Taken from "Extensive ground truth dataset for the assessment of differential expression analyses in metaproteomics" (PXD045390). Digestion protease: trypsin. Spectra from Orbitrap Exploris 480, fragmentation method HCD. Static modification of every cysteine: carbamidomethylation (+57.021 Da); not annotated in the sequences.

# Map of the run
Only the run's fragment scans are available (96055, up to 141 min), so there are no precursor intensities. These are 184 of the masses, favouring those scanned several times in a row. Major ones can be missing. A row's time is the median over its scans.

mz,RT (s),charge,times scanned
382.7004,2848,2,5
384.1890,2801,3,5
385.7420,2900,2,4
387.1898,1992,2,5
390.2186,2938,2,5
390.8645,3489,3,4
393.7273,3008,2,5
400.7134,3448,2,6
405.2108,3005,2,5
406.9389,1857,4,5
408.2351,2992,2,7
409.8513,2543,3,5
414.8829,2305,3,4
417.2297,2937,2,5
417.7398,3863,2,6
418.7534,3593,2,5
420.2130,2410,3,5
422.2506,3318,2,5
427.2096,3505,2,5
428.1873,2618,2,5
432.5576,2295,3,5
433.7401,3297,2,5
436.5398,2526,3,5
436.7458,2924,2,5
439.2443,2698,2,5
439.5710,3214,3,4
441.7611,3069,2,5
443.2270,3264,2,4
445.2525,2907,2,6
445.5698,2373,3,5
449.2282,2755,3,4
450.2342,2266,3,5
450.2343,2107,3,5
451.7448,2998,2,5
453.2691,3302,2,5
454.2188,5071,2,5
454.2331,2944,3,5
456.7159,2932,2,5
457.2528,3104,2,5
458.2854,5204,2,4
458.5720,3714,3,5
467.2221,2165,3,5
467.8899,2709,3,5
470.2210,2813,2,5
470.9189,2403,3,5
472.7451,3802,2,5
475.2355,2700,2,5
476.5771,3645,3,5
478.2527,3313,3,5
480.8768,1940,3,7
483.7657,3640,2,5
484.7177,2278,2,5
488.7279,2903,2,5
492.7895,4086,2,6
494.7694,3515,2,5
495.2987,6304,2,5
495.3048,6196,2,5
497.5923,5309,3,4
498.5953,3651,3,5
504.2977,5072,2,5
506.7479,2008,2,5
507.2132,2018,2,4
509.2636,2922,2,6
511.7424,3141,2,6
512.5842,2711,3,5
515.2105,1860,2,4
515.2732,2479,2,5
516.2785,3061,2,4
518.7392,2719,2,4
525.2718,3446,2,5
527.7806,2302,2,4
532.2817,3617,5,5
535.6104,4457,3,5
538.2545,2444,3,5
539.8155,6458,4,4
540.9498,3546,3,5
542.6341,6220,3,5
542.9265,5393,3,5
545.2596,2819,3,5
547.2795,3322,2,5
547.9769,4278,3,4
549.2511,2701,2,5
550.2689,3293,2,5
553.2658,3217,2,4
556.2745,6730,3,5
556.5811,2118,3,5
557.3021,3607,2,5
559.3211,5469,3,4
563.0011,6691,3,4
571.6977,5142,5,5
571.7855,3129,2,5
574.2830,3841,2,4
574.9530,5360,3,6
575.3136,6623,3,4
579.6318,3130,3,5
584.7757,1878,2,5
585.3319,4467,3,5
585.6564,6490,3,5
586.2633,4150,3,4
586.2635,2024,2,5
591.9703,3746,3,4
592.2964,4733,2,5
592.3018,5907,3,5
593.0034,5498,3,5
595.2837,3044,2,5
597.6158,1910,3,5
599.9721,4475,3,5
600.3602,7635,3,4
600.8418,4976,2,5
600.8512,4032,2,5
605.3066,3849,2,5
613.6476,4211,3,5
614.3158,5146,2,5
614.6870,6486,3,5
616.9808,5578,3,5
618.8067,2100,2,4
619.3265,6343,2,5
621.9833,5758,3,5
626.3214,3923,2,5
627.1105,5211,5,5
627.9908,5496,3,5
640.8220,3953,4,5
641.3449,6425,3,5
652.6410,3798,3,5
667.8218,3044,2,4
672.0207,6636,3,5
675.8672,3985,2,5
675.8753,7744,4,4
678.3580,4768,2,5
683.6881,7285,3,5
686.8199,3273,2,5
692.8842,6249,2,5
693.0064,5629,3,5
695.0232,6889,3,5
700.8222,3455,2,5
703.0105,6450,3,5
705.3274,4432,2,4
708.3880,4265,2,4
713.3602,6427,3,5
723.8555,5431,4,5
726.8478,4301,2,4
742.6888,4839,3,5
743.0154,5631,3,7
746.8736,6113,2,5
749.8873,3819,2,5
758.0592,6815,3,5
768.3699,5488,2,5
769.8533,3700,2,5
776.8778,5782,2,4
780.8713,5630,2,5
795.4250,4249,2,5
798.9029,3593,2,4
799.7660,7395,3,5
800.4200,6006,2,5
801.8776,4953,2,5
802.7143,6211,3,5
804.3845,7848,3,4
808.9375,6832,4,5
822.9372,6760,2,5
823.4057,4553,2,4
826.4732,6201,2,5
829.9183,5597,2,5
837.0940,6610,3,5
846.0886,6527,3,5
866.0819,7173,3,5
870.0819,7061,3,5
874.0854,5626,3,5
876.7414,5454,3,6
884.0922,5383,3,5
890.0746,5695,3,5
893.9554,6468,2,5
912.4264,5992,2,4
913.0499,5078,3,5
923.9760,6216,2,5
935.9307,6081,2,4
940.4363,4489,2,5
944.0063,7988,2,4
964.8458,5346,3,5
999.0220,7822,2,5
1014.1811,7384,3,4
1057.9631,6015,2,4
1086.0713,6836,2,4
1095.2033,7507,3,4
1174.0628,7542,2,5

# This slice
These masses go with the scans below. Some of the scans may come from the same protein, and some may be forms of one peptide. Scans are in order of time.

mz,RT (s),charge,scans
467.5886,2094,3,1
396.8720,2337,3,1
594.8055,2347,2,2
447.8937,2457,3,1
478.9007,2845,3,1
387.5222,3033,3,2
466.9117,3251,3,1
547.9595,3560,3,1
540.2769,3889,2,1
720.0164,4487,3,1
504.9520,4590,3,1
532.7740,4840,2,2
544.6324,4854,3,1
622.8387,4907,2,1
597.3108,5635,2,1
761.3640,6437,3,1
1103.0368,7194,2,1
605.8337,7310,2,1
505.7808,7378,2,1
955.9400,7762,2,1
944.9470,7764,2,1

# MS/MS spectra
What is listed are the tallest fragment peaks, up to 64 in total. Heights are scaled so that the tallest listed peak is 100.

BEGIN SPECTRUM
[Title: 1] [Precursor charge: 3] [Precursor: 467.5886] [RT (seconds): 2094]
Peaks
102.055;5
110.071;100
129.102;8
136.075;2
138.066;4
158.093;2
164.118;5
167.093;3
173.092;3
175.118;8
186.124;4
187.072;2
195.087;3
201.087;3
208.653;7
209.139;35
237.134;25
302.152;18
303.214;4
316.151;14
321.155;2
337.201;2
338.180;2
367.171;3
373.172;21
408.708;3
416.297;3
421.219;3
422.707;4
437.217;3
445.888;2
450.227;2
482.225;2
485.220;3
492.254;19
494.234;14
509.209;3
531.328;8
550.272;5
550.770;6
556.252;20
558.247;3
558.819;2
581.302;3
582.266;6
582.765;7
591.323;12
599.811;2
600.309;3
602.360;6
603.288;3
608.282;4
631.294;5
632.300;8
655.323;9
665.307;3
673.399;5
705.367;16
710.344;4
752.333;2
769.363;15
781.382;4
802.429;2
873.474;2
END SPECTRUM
Putative IDs: not identified
Several fragments fit a peptide of similar m/z: HVAEGHNVAM[Oxidation]YR/3 at m/z 467.22, with y_1 175.12, b_2 237.13, y_2 338.18, b_4 437.22, y_3 485.22, b_5 494.23, y_4 556.25, b_6 631.29, y_5 655.32, y_6 769.36

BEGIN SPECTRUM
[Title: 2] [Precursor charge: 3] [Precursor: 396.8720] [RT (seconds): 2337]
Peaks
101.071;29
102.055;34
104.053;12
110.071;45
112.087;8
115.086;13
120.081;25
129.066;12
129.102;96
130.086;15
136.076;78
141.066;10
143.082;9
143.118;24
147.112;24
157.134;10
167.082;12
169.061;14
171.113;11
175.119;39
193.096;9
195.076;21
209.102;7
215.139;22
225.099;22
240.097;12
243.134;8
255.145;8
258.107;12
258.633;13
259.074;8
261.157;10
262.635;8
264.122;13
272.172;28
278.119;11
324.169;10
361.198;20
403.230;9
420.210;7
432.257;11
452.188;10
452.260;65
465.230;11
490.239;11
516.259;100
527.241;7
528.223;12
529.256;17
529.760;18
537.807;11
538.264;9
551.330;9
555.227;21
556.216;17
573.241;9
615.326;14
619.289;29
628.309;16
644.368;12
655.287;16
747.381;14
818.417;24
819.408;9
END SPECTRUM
Putative IDs:
* IEQAKEEWR (prob. 0.99)
Peak identities:
| m/z | ion |
|---|---|
| 101.07 | imm. Q |
| 102.06 | imm. E |
| 112.09 | imm. R-NH3 |
| 175.12 | y_1 |
| 215.14 | a_2 |
| 243.13 | b_2 |
| 361.20 | y_2 |
| 465.23 | y_7-NH3 2+ |
| 490.24 | y_3 |
| 529.26 | y_8-H2O 2+ |
| 529.76 | y_8-H2O 2+ 13C |
| 538.26 | y_8 2+ |
| 619.29 | y_4 |
| 747.38 | y_5 |
| 818.42 | y_6 |

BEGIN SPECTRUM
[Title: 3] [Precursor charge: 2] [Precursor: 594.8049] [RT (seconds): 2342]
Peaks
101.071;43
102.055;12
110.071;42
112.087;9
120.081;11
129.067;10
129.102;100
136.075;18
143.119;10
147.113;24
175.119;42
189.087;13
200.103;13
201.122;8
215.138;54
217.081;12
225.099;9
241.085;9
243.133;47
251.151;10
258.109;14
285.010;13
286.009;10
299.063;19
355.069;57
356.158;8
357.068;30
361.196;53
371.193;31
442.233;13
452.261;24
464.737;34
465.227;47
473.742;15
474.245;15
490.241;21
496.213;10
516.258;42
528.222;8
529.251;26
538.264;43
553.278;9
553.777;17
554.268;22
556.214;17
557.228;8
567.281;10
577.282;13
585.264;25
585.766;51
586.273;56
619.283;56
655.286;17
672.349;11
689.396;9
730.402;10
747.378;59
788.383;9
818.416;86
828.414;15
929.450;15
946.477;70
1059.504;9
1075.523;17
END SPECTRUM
The same neutral mass as scan 2, at another charge and at about the same time. Shared peaks include scan 2's b_2, y_1, y_2, y_3, y_4, y_5, y_6 and y_8 2+.
Putative IDs:
* IEQAKEEWR (prob. 0.99)
Peak identities:
| m/z | ion |
|---|---|
| 101.07 | imm. Q |
| 102.06 | imm. E |
| 112.09 | imm. R-NH3 |
| 175.12 | y_1 |
| 200.10 | int. QA |
| 215.14 | a_2 |
| 243.13 | b_2 |
| 258.11 | int. EQ |
| 361.20 | y_2 |
| 371.19 | b_3 |
| 442.23 | b_4 |
| 464.74 | y_7-H2O 2+ |
| 465.23 | y_7-NH3 2+ |
| 473.74 | y_7 2+ |
| 474.25 | y_7 2+ 13C |
| 490.24 | y_3 |
| 529.25 | y_8-H2O 2+ |
| 538.26 | y_8 2+ |
| 619.28 | y_4 |
| 747.38 | y_5 |
| 818.42 | y_6 |
| 828.41 | b_7 |
| 929.45 | y_7-NH3 |
| 946.48 | y_7 |
| 1075.52 | y_8 |

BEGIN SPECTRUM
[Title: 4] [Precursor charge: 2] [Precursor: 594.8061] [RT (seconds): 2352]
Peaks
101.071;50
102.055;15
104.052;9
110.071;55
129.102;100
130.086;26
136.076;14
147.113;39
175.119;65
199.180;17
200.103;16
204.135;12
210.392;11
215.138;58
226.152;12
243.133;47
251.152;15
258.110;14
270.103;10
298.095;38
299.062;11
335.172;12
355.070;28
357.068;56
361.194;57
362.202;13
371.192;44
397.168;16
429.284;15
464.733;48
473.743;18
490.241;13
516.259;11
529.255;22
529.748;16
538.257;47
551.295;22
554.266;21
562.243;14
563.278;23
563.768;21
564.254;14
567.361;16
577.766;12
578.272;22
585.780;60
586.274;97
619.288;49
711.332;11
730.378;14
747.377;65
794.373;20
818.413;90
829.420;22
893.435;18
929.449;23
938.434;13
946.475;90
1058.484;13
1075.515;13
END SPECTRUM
The same precursor as scan 3 and at about the same time. The peaks in common include scan 3's y_3, y_4, y_5, y_6, y_7, y_7 2+, y_8 and y_8 2+.
Putative IDs:
* IEQAKEEWR (prob. 0.99)
Peak identities:
| m/z | ion |
|---|---|
| 101.07 | imm. Q |
| 102.06 | imm. E |
| 175.12 | y_1 |
| 200.10 | int. QA |
| 215.14 | a_2 |
| 243.13 | b_2 |
| 258.11 | int. EQ |
| 361.19 | y_2 |
| 371.19 | b_3 |
| 464.73 | y_7-H2O 2+ |
| 473.74 | y_7 2+ |
| 490.24 | y_3 |
| 529.26 | y_8-H2O 2+ |
| 529.75 | y_8-NH3 2+ |
| 538.26 | y_8 2+ |
| 619.29 | y_4 |
| 747.38 | y_5 |
| 818.41 | y_6 |
| 929.45 | y_7-NH3 |
| 946.48 | y_7 |
| 1058.48 | y_8-NH3 |
| 1075.52 | y_8 |

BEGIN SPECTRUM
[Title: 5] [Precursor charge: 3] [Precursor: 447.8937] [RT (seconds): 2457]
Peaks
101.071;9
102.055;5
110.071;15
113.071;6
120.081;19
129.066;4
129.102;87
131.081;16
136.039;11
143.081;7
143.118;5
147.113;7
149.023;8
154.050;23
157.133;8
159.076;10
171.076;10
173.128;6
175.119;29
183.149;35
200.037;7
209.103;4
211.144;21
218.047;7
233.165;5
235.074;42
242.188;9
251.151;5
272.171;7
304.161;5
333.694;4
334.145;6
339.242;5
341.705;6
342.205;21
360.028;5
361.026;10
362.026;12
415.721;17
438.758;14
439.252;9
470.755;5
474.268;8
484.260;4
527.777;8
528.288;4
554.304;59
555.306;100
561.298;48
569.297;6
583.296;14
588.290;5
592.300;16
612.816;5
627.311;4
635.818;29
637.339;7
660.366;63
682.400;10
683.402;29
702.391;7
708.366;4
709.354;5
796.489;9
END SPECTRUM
Putative IDs: no confident match

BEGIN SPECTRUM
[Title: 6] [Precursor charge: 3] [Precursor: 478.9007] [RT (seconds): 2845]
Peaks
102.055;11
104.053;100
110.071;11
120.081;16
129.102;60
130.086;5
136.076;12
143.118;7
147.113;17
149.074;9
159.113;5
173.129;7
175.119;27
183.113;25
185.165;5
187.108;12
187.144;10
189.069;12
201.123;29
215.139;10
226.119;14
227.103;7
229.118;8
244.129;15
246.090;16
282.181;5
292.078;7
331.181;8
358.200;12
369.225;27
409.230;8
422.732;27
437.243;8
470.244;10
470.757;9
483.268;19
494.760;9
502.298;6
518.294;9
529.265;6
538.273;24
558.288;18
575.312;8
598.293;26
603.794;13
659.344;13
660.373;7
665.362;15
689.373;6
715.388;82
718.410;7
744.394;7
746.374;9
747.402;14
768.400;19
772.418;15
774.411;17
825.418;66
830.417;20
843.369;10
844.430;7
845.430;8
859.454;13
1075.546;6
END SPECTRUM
Putative IDs:
* EVMSDVDEQVRK (prob. 0.99)
Peak identities:
| m/z | ion |
|---|---|
| 102.06 | a_1 |
| 104.05 | imm. M |
| 129.10 | y_1-H2O |
| 130.09 | y_1-NH3 |
| 147.11 | y_1 |
| 201.12 | a_2 |
| 229.12 | b_2 |
| 437.24 | y_7 2+ |
| 494.76 | y_8 2+ |
| 529.27 | y_9-H2O 2+ |
| 538.27 | y_9 2+ |
| 603.79 | y_10 2+ |
| 774.41 | y_6 |
| 1075.55 | y_9 |
Likely co-fragmented peptide: MGGLDNPPR/2 at m/z 478.74, with y_1 175.12, b_2 189.07, b_3 246.09, y_3 369.23, y_4 483.27, y_5 598.29, y_7 768.40, y_8 825.42

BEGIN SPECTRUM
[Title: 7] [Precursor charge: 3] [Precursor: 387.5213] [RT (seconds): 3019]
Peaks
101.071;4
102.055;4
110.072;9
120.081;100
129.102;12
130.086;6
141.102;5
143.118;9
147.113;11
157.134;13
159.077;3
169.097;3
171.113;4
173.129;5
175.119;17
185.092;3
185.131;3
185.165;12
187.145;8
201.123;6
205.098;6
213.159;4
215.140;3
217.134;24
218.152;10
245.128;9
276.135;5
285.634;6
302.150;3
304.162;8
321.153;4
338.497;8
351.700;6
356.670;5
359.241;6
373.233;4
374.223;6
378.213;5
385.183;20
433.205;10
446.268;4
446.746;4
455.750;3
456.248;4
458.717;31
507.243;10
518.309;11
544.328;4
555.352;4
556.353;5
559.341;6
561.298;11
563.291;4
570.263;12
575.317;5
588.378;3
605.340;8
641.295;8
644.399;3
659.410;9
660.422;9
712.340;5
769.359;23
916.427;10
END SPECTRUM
Putative IDs:
* FPFGAAHEER (prob. 0.99)
Peak identities:
| m/z | ion |
|---|---|
| 102.06 | imm. E |
| 110.07 | imm. H |
| 120.08 | imm. F |
| 175.12 | y_1 |
| 205.10 | int. FG |
| 217.13 | a_2 |
| 245.13 | b_2 |
| 276.14 | int. FGA |
| 285.63 | y_4 2+ |
| 302.15 | int. PFG |
| 304.16 | y_2 |
| 321.15 | y_5 2+ |
| 338.50 | y_9 3+ |
| 356.67 | y_6 2+ |
| 385.18 | y_7 2+ |
| 433.21 | y_3 |
| 458.72 | y_8 2+ |
| 507.24 | y_9 2+ |
| 570.26 | y_4 |
| 641.30 | y_5 |
| 712.34 | y_6 |
| 769.36 | y_7 |
| 916.43 | y_8 |

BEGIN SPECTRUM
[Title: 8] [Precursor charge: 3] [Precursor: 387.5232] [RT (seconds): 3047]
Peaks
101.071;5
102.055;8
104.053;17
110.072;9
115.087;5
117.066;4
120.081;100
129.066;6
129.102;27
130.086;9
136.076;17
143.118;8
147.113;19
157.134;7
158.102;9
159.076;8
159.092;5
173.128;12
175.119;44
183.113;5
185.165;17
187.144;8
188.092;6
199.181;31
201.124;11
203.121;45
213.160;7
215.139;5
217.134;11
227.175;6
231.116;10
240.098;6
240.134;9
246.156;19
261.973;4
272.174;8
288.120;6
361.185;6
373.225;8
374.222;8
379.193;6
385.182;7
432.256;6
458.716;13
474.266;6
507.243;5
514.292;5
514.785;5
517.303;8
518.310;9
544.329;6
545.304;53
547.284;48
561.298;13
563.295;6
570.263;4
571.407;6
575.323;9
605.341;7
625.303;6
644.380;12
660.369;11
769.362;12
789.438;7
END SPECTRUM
The same precursor as scan 7 and at about the same time. Recurring here: that scan's y_1, y_4, y_7, y_7 2+, y_8 2+ and y_9 2+.
Putative IDs:
* FPFGAAHEER (prob. 0.99)
Peak identities:
| m/z | ion |
|---|---|
| 102.06 | imm. E |
| 110.07 | imm. H |
| 120.08 | imm. F |
| 175.12 | y_1 |
| 217.13 | a_2 |
| 385.18 | y_7 2+ |
| 458.72 | y_8 2+ |
| 507.24 | y_9 2+ |
| 570.26 | y_4 |
| 769.36 | y_7 |

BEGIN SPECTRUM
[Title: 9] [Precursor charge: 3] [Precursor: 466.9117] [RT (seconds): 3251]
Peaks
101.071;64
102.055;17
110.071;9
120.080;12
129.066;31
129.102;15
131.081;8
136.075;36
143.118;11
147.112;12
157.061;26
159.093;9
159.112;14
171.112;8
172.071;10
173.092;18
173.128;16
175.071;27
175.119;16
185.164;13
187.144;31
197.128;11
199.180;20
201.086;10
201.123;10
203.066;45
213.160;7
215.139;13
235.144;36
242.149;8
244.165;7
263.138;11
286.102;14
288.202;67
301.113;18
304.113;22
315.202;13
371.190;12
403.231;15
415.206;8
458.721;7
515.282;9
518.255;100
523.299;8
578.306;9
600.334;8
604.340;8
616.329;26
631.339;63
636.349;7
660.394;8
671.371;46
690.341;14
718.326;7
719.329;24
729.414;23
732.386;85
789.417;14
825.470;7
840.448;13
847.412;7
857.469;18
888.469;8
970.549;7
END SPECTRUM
Putative IDs: unassigned
Several fragments fit a peptide of similar m/z: SDTIDDLR/2 at m/z 467.72, with y_1 175.12, b_2 203.07, y_2 288.20, b_3 304.11, y_3 403.23, y_4 518.26, y_5 631.34, y_6 732.39, y_7 847.41

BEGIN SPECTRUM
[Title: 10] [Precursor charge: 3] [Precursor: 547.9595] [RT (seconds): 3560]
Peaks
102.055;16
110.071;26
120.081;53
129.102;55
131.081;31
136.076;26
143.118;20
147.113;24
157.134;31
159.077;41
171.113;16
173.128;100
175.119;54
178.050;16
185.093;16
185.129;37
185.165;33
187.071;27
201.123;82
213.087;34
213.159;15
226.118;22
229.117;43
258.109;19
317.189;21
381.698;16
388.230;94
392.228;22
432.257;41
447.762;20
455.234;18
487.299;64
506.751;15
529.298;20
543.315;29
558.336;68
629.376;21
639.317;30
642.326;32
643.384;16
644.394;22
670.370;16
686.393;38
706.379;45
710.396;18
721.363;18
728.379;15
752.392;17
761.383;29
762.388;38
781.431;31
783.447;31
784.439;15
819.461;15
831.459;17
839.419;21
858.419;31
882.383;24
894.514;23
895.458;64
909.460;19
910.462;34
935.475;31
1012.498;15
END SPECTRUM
Putative IDs:
* LDASKVDEPGAAVAAAR selected as M+1 (prob. 0.99)
Peak identities:
| m/z | ion |
|---|---|
| 102.06 | imm. E |
| 175.12 | y_1 |
| 201.12 | a_2 |
| 226.12 | int. PGA |
| 229.12 | b_2 |
| 317.19 | y_3 |
| 388.23 | y_4 |
| 392.23 | y_9 2+ |
| 487.30 | y_5 |
| 506.75 | b_10 2+ |
| 558.34 | y_6 |
| 629.38 | y_7 |
| 686.39 | y_8 |
| 783.45 | y_9 |
| 858.42 | b_8 |
| 895.46 | y_10-NH3 |
| 1012.50 | b_10 |

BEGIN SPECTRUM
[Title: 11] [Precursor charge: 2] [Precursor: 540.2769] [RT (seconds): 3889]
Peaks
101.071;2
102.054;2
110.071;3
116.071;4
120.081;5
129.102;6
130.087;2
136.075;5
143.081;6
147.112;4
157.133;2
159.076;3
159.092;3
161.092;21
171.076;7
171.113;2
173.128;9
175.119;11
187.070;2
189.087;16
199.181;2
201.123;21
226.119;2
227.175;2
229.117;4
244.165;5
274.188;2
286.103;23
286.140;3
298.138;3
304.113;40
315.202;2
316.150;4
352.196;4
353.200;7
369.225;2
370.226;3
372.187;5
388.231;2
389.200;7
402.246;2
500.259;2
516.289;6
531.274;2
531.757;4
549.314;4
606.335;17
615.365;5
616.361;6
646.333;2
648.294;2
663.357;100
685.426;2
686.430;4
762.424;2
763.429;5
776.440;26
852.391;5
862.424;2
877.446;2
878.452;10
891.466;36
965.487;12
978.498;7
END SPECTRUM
Putative IDs:
* TSDIGGFQVR (prob. 0.99)
Peak identities:
| m/z | ion |
|---|---|
| 101.07 | imm. Q |
| 120.08 | imm. F |
| 161.09 | a_2 |
| 171.08 | b_2-H2O |
| 171.11 | int. IG |
| 175.12 | y_1 |
| 189.09 | b_2 |
| 229.12 | int. DI |
| 274.19 | y_2 |
| 286.10 | b_3-H2O |
| 286.14 | int. DIG |
| 304.11 | b_3 |
| 402.25 | y_3 |
| 531.27 | precursor-H2O 2+ |
| 549.31 | y_4 |
| 606.34 | y_5 |
| 646.33 | y_6-NH3 |
| 663.36 | y_6 |
| 776.44 | y_7 |
| 891.47 | y_8 |
| 978.50 | y_9 |
Likely co-fragmented peptide: LSDFVQVNR/2 at m/z 539.29, with b_2 201.12, b_3 316.15, y_3 388.23, y_4 516.29, y_6 762.42, y_7 877.45

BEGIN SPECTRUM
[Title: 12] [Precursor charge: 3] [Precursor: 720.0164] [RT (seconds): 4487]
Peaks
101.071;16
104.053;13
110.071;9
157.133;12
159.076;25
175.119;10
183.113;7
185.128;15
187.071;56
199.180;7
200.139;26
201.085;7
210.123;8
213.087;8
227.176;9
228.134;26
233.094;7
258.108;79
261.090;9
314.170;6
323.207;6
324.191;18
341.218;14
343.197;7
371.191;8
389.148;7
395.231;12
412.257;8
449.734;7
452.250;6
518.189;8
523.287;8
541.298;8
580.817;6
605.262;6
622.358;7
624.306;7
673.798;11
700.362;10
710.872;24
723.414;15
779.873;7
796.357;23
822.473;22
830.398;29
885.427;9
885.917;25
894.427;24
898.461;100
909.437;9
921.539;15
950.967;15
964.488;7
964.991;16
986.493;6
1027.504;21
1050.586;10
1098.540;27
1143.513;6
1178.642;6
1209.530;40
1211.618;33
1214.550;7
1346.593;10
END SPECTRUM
Putative IDs:
* DAALQTIVHPCQAEYSAQR (prob. 0.99)
Peak identities:
| m/z | ion |
|---|---|
| 101.07 | imm. Q |
| 110.07 | imm. H |
| 159.08 | a_2 |
| 175.12 | y_1 |
| 187.07 | b_2 |
| 258.11 | b_3 |
| 343.20 | a_4 |
| 371.19 | b_4 |
| 605.26 | y_10 2+ |
| 624.31 | y_5 |
| 673.80 | y_11 2+ |
| 779.87 | y_13 2+ |
| 830.40 | y_14 2+ |
| 885.43 | y_15-H2O 2+ |
| 885.92 | y_15-NH3 2+ |
| 894.43 | y_15 2+ |
| 950.97 | y_16 2+ |
| 986.49 | y_17 2+ |
| 1209.53 | y_10 |
| 1346.59 | y_11 |
Likely co-fragmented peptide: LLASM[Oxidation]IGAGTDYGR/2 at m/z 720.86, with b_2 227.18, y_8 796.36, y_9 909.44, y_11 1143.51, y_12 1214.55

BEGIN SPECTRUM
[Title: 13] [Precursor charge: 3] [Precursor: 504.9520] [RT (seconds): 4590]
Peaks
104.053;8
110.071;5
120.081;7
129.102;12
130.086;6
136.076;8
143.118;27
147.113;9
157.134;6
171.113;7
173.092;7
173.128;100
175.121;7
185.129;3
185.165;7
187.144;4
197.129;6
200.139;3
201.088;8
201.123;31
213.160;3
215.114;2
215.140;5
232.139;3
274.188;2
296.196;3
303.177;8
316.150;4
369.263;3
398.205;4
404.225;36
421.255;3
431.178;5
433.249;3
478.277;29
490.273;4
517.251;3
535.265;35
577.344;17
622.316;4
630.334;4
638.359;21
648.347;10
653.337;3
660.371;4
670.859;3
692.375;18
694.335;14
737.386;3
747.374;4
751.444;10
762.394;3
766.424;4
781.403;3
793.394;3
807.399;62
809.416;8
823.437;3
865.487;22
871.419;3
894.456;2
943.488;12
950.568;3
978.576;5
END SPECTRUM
Putative IDs:
* VIRPGDINLMTAGR (prob. 0.90)
Peak identities:
| m/z | ion |
|---|---|
| 104.05 | imm. M |
| 175.12 | y_1 |
| 185.17 | a_2 |
| 213.16 | b_2 |
| 215.11 | y_2-NH3 |
| 232.14 | y_2 |
| 303.18 | y_3 |
| 369.26 | b_3 |
| 404.23 | y_4 |
| 433.25 | b_8 2+ |
| 517.25 | y_5-H2O |
| 535.27 | y_5 |
| 630.33 | y_6-H2O |
| 638.36 | b_6 |
| 648.35 | y_6 |
| 751.44 | b_7 |
| 762.39 | y_7 |
| 865.49 | b_8 |
| 978.58 | b_9 |
Likely co-fragmented peptide: SLDDVGFVR/2 at m/z 504.26, with b_2 201.12, y_2 274.19, b_3 316.15, y_3 421.26, b_4 431.18, y_4 478.28, y_5 577.34, y_6 692.38, y_7 807.40

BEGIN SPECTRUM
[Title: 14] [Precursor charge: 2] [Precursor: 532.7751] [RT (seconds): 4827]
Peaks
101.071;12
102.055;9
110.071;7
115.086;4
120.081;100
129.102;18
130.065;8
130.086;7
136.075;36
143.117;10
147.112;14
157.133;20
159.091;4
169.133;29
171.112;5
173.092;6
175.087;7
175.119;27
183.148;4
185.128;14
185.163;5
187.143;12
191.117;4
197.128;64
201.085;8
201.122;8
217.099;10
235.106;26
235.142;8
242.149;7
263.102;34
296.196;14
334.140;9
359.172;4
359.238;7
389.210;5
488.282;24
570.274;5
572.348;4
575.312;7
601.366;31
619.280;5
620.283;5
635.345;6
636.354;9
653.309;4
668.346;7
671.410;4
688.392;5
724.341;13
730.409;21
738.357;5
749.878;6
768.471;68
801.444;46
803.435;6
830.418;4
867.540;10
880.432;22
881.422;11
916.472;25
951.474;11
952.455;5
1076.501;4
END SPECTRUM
Putative IDs:
* FDAEIEALR selected as M+1 (prob. 0.99)
Peak identities:
| m/z | ion |
|---|---|
| 102.06 | imm. E |
| 120.08 | imm. F |
| 175.12 | y_1 |
| 235.11 | a_2 |
| 263.10 | b_2 |
| 334.14 | b_3 |
| 359.24 | y_3 |
| 488.28 | y_4 |
| 601.37 | y_5 |
| 730.41 | y_6 |
| 801.44 | y_7 |
| 916.47 | y_8 |

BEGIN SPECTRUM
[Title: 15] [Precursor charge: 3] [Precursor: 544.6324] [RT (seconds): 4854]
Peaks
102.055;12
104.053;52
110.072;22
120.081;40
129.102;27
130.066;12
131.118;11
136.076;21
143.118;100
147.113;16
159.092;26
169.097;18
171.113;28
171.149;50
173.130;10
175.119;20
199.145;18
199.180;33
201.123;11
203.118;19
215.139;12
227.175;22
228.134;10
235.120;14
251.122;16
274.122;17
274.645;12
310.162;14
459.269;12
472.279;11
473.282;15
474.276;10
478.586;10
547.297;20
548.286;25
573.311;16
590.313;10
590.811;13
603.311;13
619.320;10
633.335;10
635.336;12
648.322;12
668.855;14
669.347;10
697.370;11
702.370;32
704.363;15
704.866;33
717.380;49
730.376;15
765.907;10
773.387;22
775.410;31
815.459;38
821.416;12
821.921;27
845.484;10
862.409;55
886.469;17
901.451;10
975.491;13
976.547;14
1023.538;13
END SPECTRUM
Putative IDs:
* VVPAIEHALENGGIGR (prob. 0.99)
Peak identities:
| m/z | ion |
|---|---|
| 102.06 | imm. E |
| 110.07 | imm. H |
| 171.15 | a_2 |
| 175.12 | y_1 |
| 199.15 | b_2 |
| 459.27 | y_5 |
| 478.59 | y_14 3+ |
| 573.31 | y_6 |
| 633.34 | y_12 2+ |
| 635.34 | b_13-H2O 2+ |
| 668.86 | y_13 2+ |
| 717.38 | y_14 2+ |
| 886.47 | y_9 |
| 1023.54 | y_10 |

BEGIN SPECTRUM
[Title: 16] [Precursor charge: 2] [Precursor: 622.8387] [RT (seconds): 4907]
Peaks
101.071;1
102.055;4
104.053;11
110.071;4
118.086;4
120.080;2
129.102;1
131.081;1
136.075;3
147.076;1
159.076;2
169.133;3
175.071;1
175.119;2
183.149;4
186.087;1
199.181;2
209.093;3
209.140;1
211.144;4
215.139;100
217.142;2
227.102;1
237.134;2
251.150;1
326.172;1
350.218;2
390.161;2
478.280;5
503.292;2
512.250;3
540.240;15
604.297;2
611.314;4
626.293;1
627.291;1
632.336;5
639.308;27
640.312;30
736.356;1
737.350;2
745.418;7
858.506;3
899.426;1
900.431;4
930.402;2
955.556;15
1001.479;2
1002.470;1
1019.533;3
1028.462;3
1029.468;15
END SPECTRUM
Putative IDs:
* SAMPLIETAGVR (prob. 0.99)
Peak identities:
| m/z | ion |
|---|---|
| 102.06 | imm. E |
| 104.05 | imm. M |
| 131.08 | a_2 |
| 159.08 | b_2 |
| 175.12 | y_1 |
| 478.28 | y_9 2+ |
| 503.29 | y_5 |
| 632.34 | y_6 |
| 745.42 | y_7 |
| 858.51 | y_8 |
| 955.56 | y_9 |
Likely co-fragmented peptide: SSDIHVPYEPV/2 at m/z 621.80, with y_1 118.09, b_2 175.07, y_2 215.14, b_5 540.24, y_5 604.30, b_6 639.31, b_7 736.36, b_8 899.43, b_9 1028.46

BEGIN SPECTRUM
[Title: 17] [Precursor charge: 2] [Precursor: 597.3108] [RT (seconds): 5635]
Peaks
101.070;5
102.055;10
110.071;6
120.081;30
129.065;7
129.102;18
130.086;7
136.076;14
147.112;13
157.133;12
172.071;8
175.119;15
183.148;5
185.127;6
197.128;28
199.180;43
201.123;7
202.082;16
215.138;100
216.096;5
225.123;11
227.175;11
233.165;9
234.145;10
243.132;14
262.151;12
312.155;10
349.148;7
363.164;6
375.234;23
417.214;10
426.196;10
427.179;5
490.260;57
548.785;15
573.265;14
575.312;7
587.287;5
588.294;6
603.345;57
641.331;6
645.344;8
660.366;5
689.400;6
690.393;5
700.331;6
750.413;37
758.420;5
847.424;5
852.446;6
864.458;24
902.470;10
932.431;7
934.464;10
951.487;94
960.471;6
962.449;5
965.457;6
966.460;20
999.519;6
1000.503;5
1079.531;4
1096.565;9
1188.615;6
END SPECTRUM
Putative IDs:
* EISNFIDLSR (prob. 0.99)
Peak identities:
| m/z | ion |
|---|---|
| 102.06 | a_1 |
| 120.08 | imm. F |
| 175.12 | y_1 |
| 201.12 | int. IS |
| 202.08 | int. SN |
| 215.14 | a_2 |
| 225.12 | b_2-H2O |
| 243.13 | b_2 |
| 262.15 | y_2 |
| 312.16 | b_3-H2O |
| 349.15 | int. SNF |
| 375.23 | y_3 |
| 426.20 | b_4-H2O |
| 427.18 | b_4-NH3 |
| 490.26 | y_4 |
| 573.27 | b_5-H2O |
| 603.35 | y_5 |
| 750.41 | y_6 |
| 847.42 | y_7-NH3 |
| 864.46 | y_7 |
| 934.46 | y_8-NH3 |
| 951.49 | y_8 |

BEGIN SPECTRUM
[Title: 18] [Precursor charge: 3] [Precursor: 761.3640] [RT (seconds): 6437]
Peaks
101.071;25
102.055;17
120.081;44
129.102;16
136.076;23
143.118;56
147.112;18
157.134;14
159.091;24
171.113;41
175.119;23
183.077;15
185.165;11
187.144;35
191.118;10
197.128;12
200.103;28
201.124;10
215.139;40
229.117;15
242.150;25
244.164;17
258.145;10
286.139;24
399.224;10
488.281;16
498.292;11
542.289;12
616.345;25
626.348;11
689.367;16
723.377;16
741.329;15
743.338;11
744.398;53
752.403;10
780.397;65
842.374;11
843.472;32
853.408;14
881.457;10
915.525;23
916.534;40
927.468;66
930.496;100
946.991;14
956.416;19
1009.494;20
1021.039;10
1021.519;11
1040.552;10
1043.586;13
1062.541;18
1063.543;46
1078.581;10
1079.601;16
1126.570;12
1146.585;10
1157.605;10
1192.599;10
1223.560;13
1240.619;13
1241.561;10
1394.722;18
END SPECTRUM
Putative IDs:
* AQTADCHAAVDTLFGSFNLSR selected as M+1 (prob. 0.90)
Peak identities:
| m/z | ion |
|---|---|
| 101.07 | imm. Q |
| 120.08 | imm. F |
| 175.12 | y_1 |
| 183.08 | b_2-NH3 |
| 200.10 | b_2 |
| 723.38 | y_6 |
| 780.40 | y_7 |
| 927.47 | y_8 |
| 1040.55 | y_9 |

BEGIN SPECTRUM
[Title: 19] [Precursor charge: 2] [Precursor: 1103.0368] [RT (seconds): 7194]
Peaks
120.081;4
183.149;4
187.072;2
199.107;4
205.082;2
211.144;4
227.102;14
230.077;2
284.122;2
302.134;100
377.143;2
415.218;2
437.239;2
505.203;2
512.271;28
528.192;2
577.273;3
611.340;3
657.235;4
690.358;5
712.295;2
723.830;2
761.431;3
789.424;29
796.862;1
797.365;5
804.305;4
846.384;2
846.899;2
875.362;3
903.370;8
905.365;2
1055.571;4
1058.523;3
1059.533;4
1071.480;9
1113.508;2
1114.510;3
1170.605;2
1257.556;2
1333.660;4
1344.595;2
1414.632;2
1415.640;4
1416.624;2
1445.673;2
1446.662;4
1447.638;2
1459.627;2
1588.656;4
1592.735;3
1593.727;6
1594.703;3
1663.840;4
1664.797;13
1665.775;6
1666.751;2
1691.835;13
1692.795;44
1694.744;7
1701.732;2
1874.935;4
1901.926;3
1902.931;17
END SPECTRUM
Putative IDs:
* TGRFDIVPGDEEEFVPLPEG selected as M+2 (prob. 0.99)
Peak identities:
| m/z | ion |
|---|---|
| 120.08 | imm. F |
| 183.15 | int. PL-CO |
| 187.07 | y_2-H2O |
| 199.11 | int. PE-CO |
| 205.08 | y_2 |
| 211.14 | int. PL |
| 227.10 | int. PE |
| 284.12 | y_3-H2O |
| 302.13 | y_3 |
| 415.22 | y_4 |
| 437.24 | int. PLPE |
| 512.27 | y_5 |
| 528.19 | int. PGDEE |
| 577.27 | b_5 |
| 611.34 | y_6 |
| 657.24 | int. PGDEEE |
| 690.36 | b_6 |
| 761.43 | a_7 |
| 789.42 | b_7 |
| 796.86 | b_14 2+ |
| 797.37 | b_14 2+ 13C |
| 1058.52 | b_10 |
| 1059.53 | b_10 13C |
| 1414.63 | y_13 |
| 1415.64 | y_13 13C |
| 1592.74 | b_14 |
| 1593.73 | b_14 13C |
| 1901.93 | b_17 |
| 1902.93 | b_17 13C |

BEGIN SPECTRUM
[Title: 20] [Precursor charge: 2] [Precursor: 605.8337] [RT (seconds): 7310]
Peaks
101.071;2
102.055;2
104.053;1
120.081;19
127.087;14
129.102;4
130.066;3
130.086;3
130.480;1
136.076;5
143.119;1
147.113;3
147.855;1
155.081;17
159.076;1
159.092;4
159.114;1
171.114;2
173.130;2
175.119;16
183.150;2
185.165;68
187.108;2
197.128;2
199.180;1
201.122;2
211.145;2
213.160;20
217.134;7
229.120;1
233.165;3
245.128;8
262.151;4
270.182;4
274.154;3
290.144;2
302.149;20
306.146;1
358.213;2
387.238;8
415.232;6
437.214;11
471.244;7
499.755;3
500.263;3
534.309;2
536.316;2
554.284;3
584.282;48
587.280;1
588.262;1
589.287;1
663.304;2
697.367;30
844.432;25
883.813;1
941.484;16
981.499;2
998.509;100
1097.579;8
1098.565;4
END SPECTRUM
Putative IDs:
* LVGPFIFFDR (prob. 0.99)
Peak identities:
| m/z | ion |
|---|---|
| 120.08 | imm. F |
| 127.09 | int. GP-CO |
| 155.08 | int. GP |
| 175.12 | y_1 |
| 185.17 | a_2 |
| 213.16 | b_2 |
| 217.13 | int. PF-CO |
| 245.13 | int. PF |
| 270.18 | b_3 |
| 290.14 | y_2 |
| 302.15 | int. GPF |
| 358.21 | int. PFI |
| 415.23 | int. GPFI |
| 437.21 | y_3 |
| 471.24 | y_7 2+ |
| 499.76 | y_8 2+ |
| 584.28 | y_4 |
| 697.37 | y_5 |
| 844.43 | y_6 |
| 941.48 | y_7 |
| 998.51 | y_8 |
| 1097.58 | y_9 |

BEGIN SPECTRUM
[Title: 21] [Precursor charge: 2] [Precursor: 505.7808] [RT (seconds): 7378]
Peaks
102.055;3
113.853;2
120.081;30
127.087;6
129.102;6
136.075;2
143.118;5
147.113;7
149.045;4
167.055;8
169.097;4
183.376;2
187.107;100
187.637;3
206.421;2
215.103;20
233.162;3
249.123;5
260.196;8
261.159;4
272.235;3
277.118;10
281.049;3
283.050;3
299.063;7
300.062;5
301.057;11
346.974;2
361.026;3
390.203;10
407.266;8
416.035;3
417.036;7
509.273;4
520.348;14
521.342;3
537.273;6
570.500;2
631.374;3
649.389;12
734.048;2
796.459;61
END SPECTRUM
Putative IDs:
* DVFELFLK (prob. 0.99)
Peak identities:
| m/z | ion |
|---|---|
| 102.06 | imm. E |
| 120.08 | imm. F |
| 129.10 | y_1-H2O |
| 147.11 | y_1 |
| 187.11 | a_2 |
| 215.10 | b_2 |
| 233.16 | int. LF-CO |
| 249.12 | int. FE-CO |
| 260.20 | y_2 |
| 261.16 | int. LF |
| 277.12 | int. FE |
| 390.20 | int. FEL |
| 407.27 | y_3 |
| 520.35 | y_4 |
| 537.27 | int. FELF |
| 631.37 | y_5-H2O |
| 649.39 | y_5 |
| 796.46 | y_6 |

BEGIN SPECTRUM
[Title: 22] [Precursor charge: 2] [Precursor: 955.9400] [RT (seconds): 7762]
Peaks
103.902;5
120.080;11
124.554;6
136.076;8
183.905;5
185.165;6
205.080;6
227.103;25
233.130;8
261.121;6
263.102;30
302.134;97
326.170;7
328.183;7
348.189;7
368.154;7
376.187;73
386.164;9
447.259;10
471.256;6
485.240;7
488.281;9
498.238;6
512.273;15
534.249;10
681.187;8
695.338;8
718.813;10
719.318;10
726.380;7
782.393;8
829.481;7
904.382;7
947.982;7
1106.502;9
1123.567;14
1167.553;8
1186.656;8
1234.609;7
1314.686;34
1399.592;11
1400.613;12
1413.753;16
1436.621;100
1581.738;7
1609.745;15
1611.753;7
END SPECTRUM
Putative IDs:
* FDIVPGDEEEFVPLPEG with a sodium ion in place of a proton (+21.982 Da) (unlocalised) (prob. 0.40)
* something unlisted (prob. 0.60)
Peak identities:
| m/z | ion |
|---|---|
| 120.08 | imm. F |
| 205.08 | y_2 |
| 227.10 | int. PE |
| 263.10 | b_2 |
| 302.13 | y_3 |
| 348.19 | a_3 |
| 376.19 | b_3 |
| 512.27 | y_5 |
| 1399.59 | b_12 |
| 1436.62 | y_13 |
| 1581.74 | a_14 |
| 1609.75 | b_14 |

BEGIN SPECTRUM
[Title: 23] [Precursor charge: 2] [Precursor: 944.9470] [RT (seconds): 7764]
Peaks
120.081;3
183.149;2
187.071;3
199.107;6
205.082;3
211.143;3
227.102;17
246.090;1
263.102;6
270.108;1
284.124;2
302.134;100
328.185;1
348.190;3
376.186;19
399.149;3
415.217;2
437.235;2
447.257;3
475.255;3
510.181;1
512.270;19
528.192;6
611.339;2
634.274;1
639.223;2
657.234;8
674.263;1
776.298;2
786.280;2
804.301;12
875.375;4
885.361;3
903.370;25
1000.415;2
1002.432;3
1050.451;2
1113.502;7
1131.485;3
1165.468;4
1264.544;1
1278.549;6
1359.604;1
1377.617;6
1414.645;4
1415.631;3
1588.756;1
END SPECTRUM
Putative IDs:
* FDIVPGDEEEFVPLPEG (prob. 0.99)
Peak identities:
| m/z | ion |
|---|---|
| 120.08 | imm. F |
| 183.15 | int. PL-CO |
| 187.07 | y_2-H2O |
| 199.11 | int. PE-CO |
| 205.08 | y_2 |
| 211.14 | int. PL |
| 227.10 | int. PE |
| 263.10 | b_2 |
| 270.11 | int. PGD |
| 284.12 | y_3-H2O |
| 302.13 | y_3 |
| 328.19 | int. DIV |
| 348.19 | a_3 |
| 376.19 | b_3 |
| 399.15 | int. PGDE |
| 415.22 | y_4 |
| 437.24 | int. PLPE |
| 447.26 | a_4 |
| 475.26 | b_4 |
| 512.27 | y_5 |
| 528.19 | int. PGDEE |
| 611.34 | y_6 |
| 657.23 | int. PGDEEE |
| 1002.43 | b_9 |
| 1131.49 | b_10 |
| 1278.55 | b_11 |
| 1359.60 | b_12-H2O |
| 1377.62 | b_12 |
| 1414.65 | y_13 |

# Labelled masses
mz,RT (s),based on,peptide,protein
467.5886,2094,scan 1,not assigned,-
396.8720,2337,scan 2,IEQAKEEWR,Pirin family protein (Q1MKN3)
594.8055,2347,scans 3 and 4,IEQAKEEWR,Pirin family protein (Q1MKN3)
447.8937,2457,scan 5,not assigned,-
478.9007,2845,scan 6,EVMSDVDEQVRK,Uncharacterized protein (Q1M629)
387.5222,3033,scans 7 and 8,FPFGAAHEER,Pirin family protein (Q1MKN3)
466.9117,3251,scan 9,not assigned,-
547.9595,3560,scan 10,LDASKVDEPGAAVAAAR selected as M+1,Heme oxygenase (Q1MCX8)
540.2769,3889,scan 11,TSDIGGFQVR,Pirin family protein (Q1MKN3)
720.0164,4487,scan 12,DAALQTIVHPCQAEYSAQR,Uncharacterized protein (Q1M629)
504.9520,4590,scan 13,VIRPGDINLMTAGR,Pirin family protein (Q1MKN3)
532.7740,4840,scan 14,FDAEIEALR selected as M+1,Uncharacterized protein (Q1M629)
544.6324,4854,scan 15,VVPAIEHALENGGIGR,Heme oxygenase (Q1MCX8)
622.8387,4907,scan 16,SAMPLIETAGVR,Pirin family protein (Q1MKN3)
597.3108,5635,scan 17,EISNFIDLSR,Uncharacterized protein (Q1M629)
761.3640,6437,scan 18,AQTADCHAAVDTLFGSFNLSR selected as M+1,Heme oxygenase (Q1MCX8)
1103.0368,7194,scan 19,TGRFDIVPGDEEEFVPLPEG selected as M+2,Pirin family protein (Q1MKN3)
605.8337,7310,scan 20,LVGPFIFFDR,Pirin family protein (Q1MKN3)
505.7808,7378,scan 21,DVFELFLK,Heme oxygenase (Q1MCX8)
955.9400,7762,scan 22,"FDIVPGDEEEFVPLPEG, carrying a sodium ion in place of a proton (+21.982 Da) at an undetermined site (only a guess)","Pirin family protein (Q1MKN3), if the peptide is right"
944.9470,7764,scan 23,FDIVPGDEEEFVPLPEG,Pirin family protein (Q1MKN3)

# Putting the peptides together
- Scans 2, 3, 4, 7, 8, 11, 13, 16, 19, 20 and 23: 8 peptides of Pirin family protein (RL0974, Q1MKN3, Rhizobium johnstonii). These scans cover residues 28-37, 47-56, 100-113, 158-169, 203-212 and 279-307 of its 307 residues. Scan 22 may belong here too.
- Scans 6, 12, 14 and 17: 4 peptides of Uncharacterized protein (pRL110357, Q1M629, Rhizobium johnstonii). These scans cover residues 52-61, 169-187, 206-217 and 270-278 of its 345 residues.
- Scans 10, 15, 18 and 21: 4 peptides of Heme oxygenase (RL3713, Q1MCX8, Rhizobium johnstonii). These scans cover residues 21-41, 55-70 and 156-180 of its 190 residues.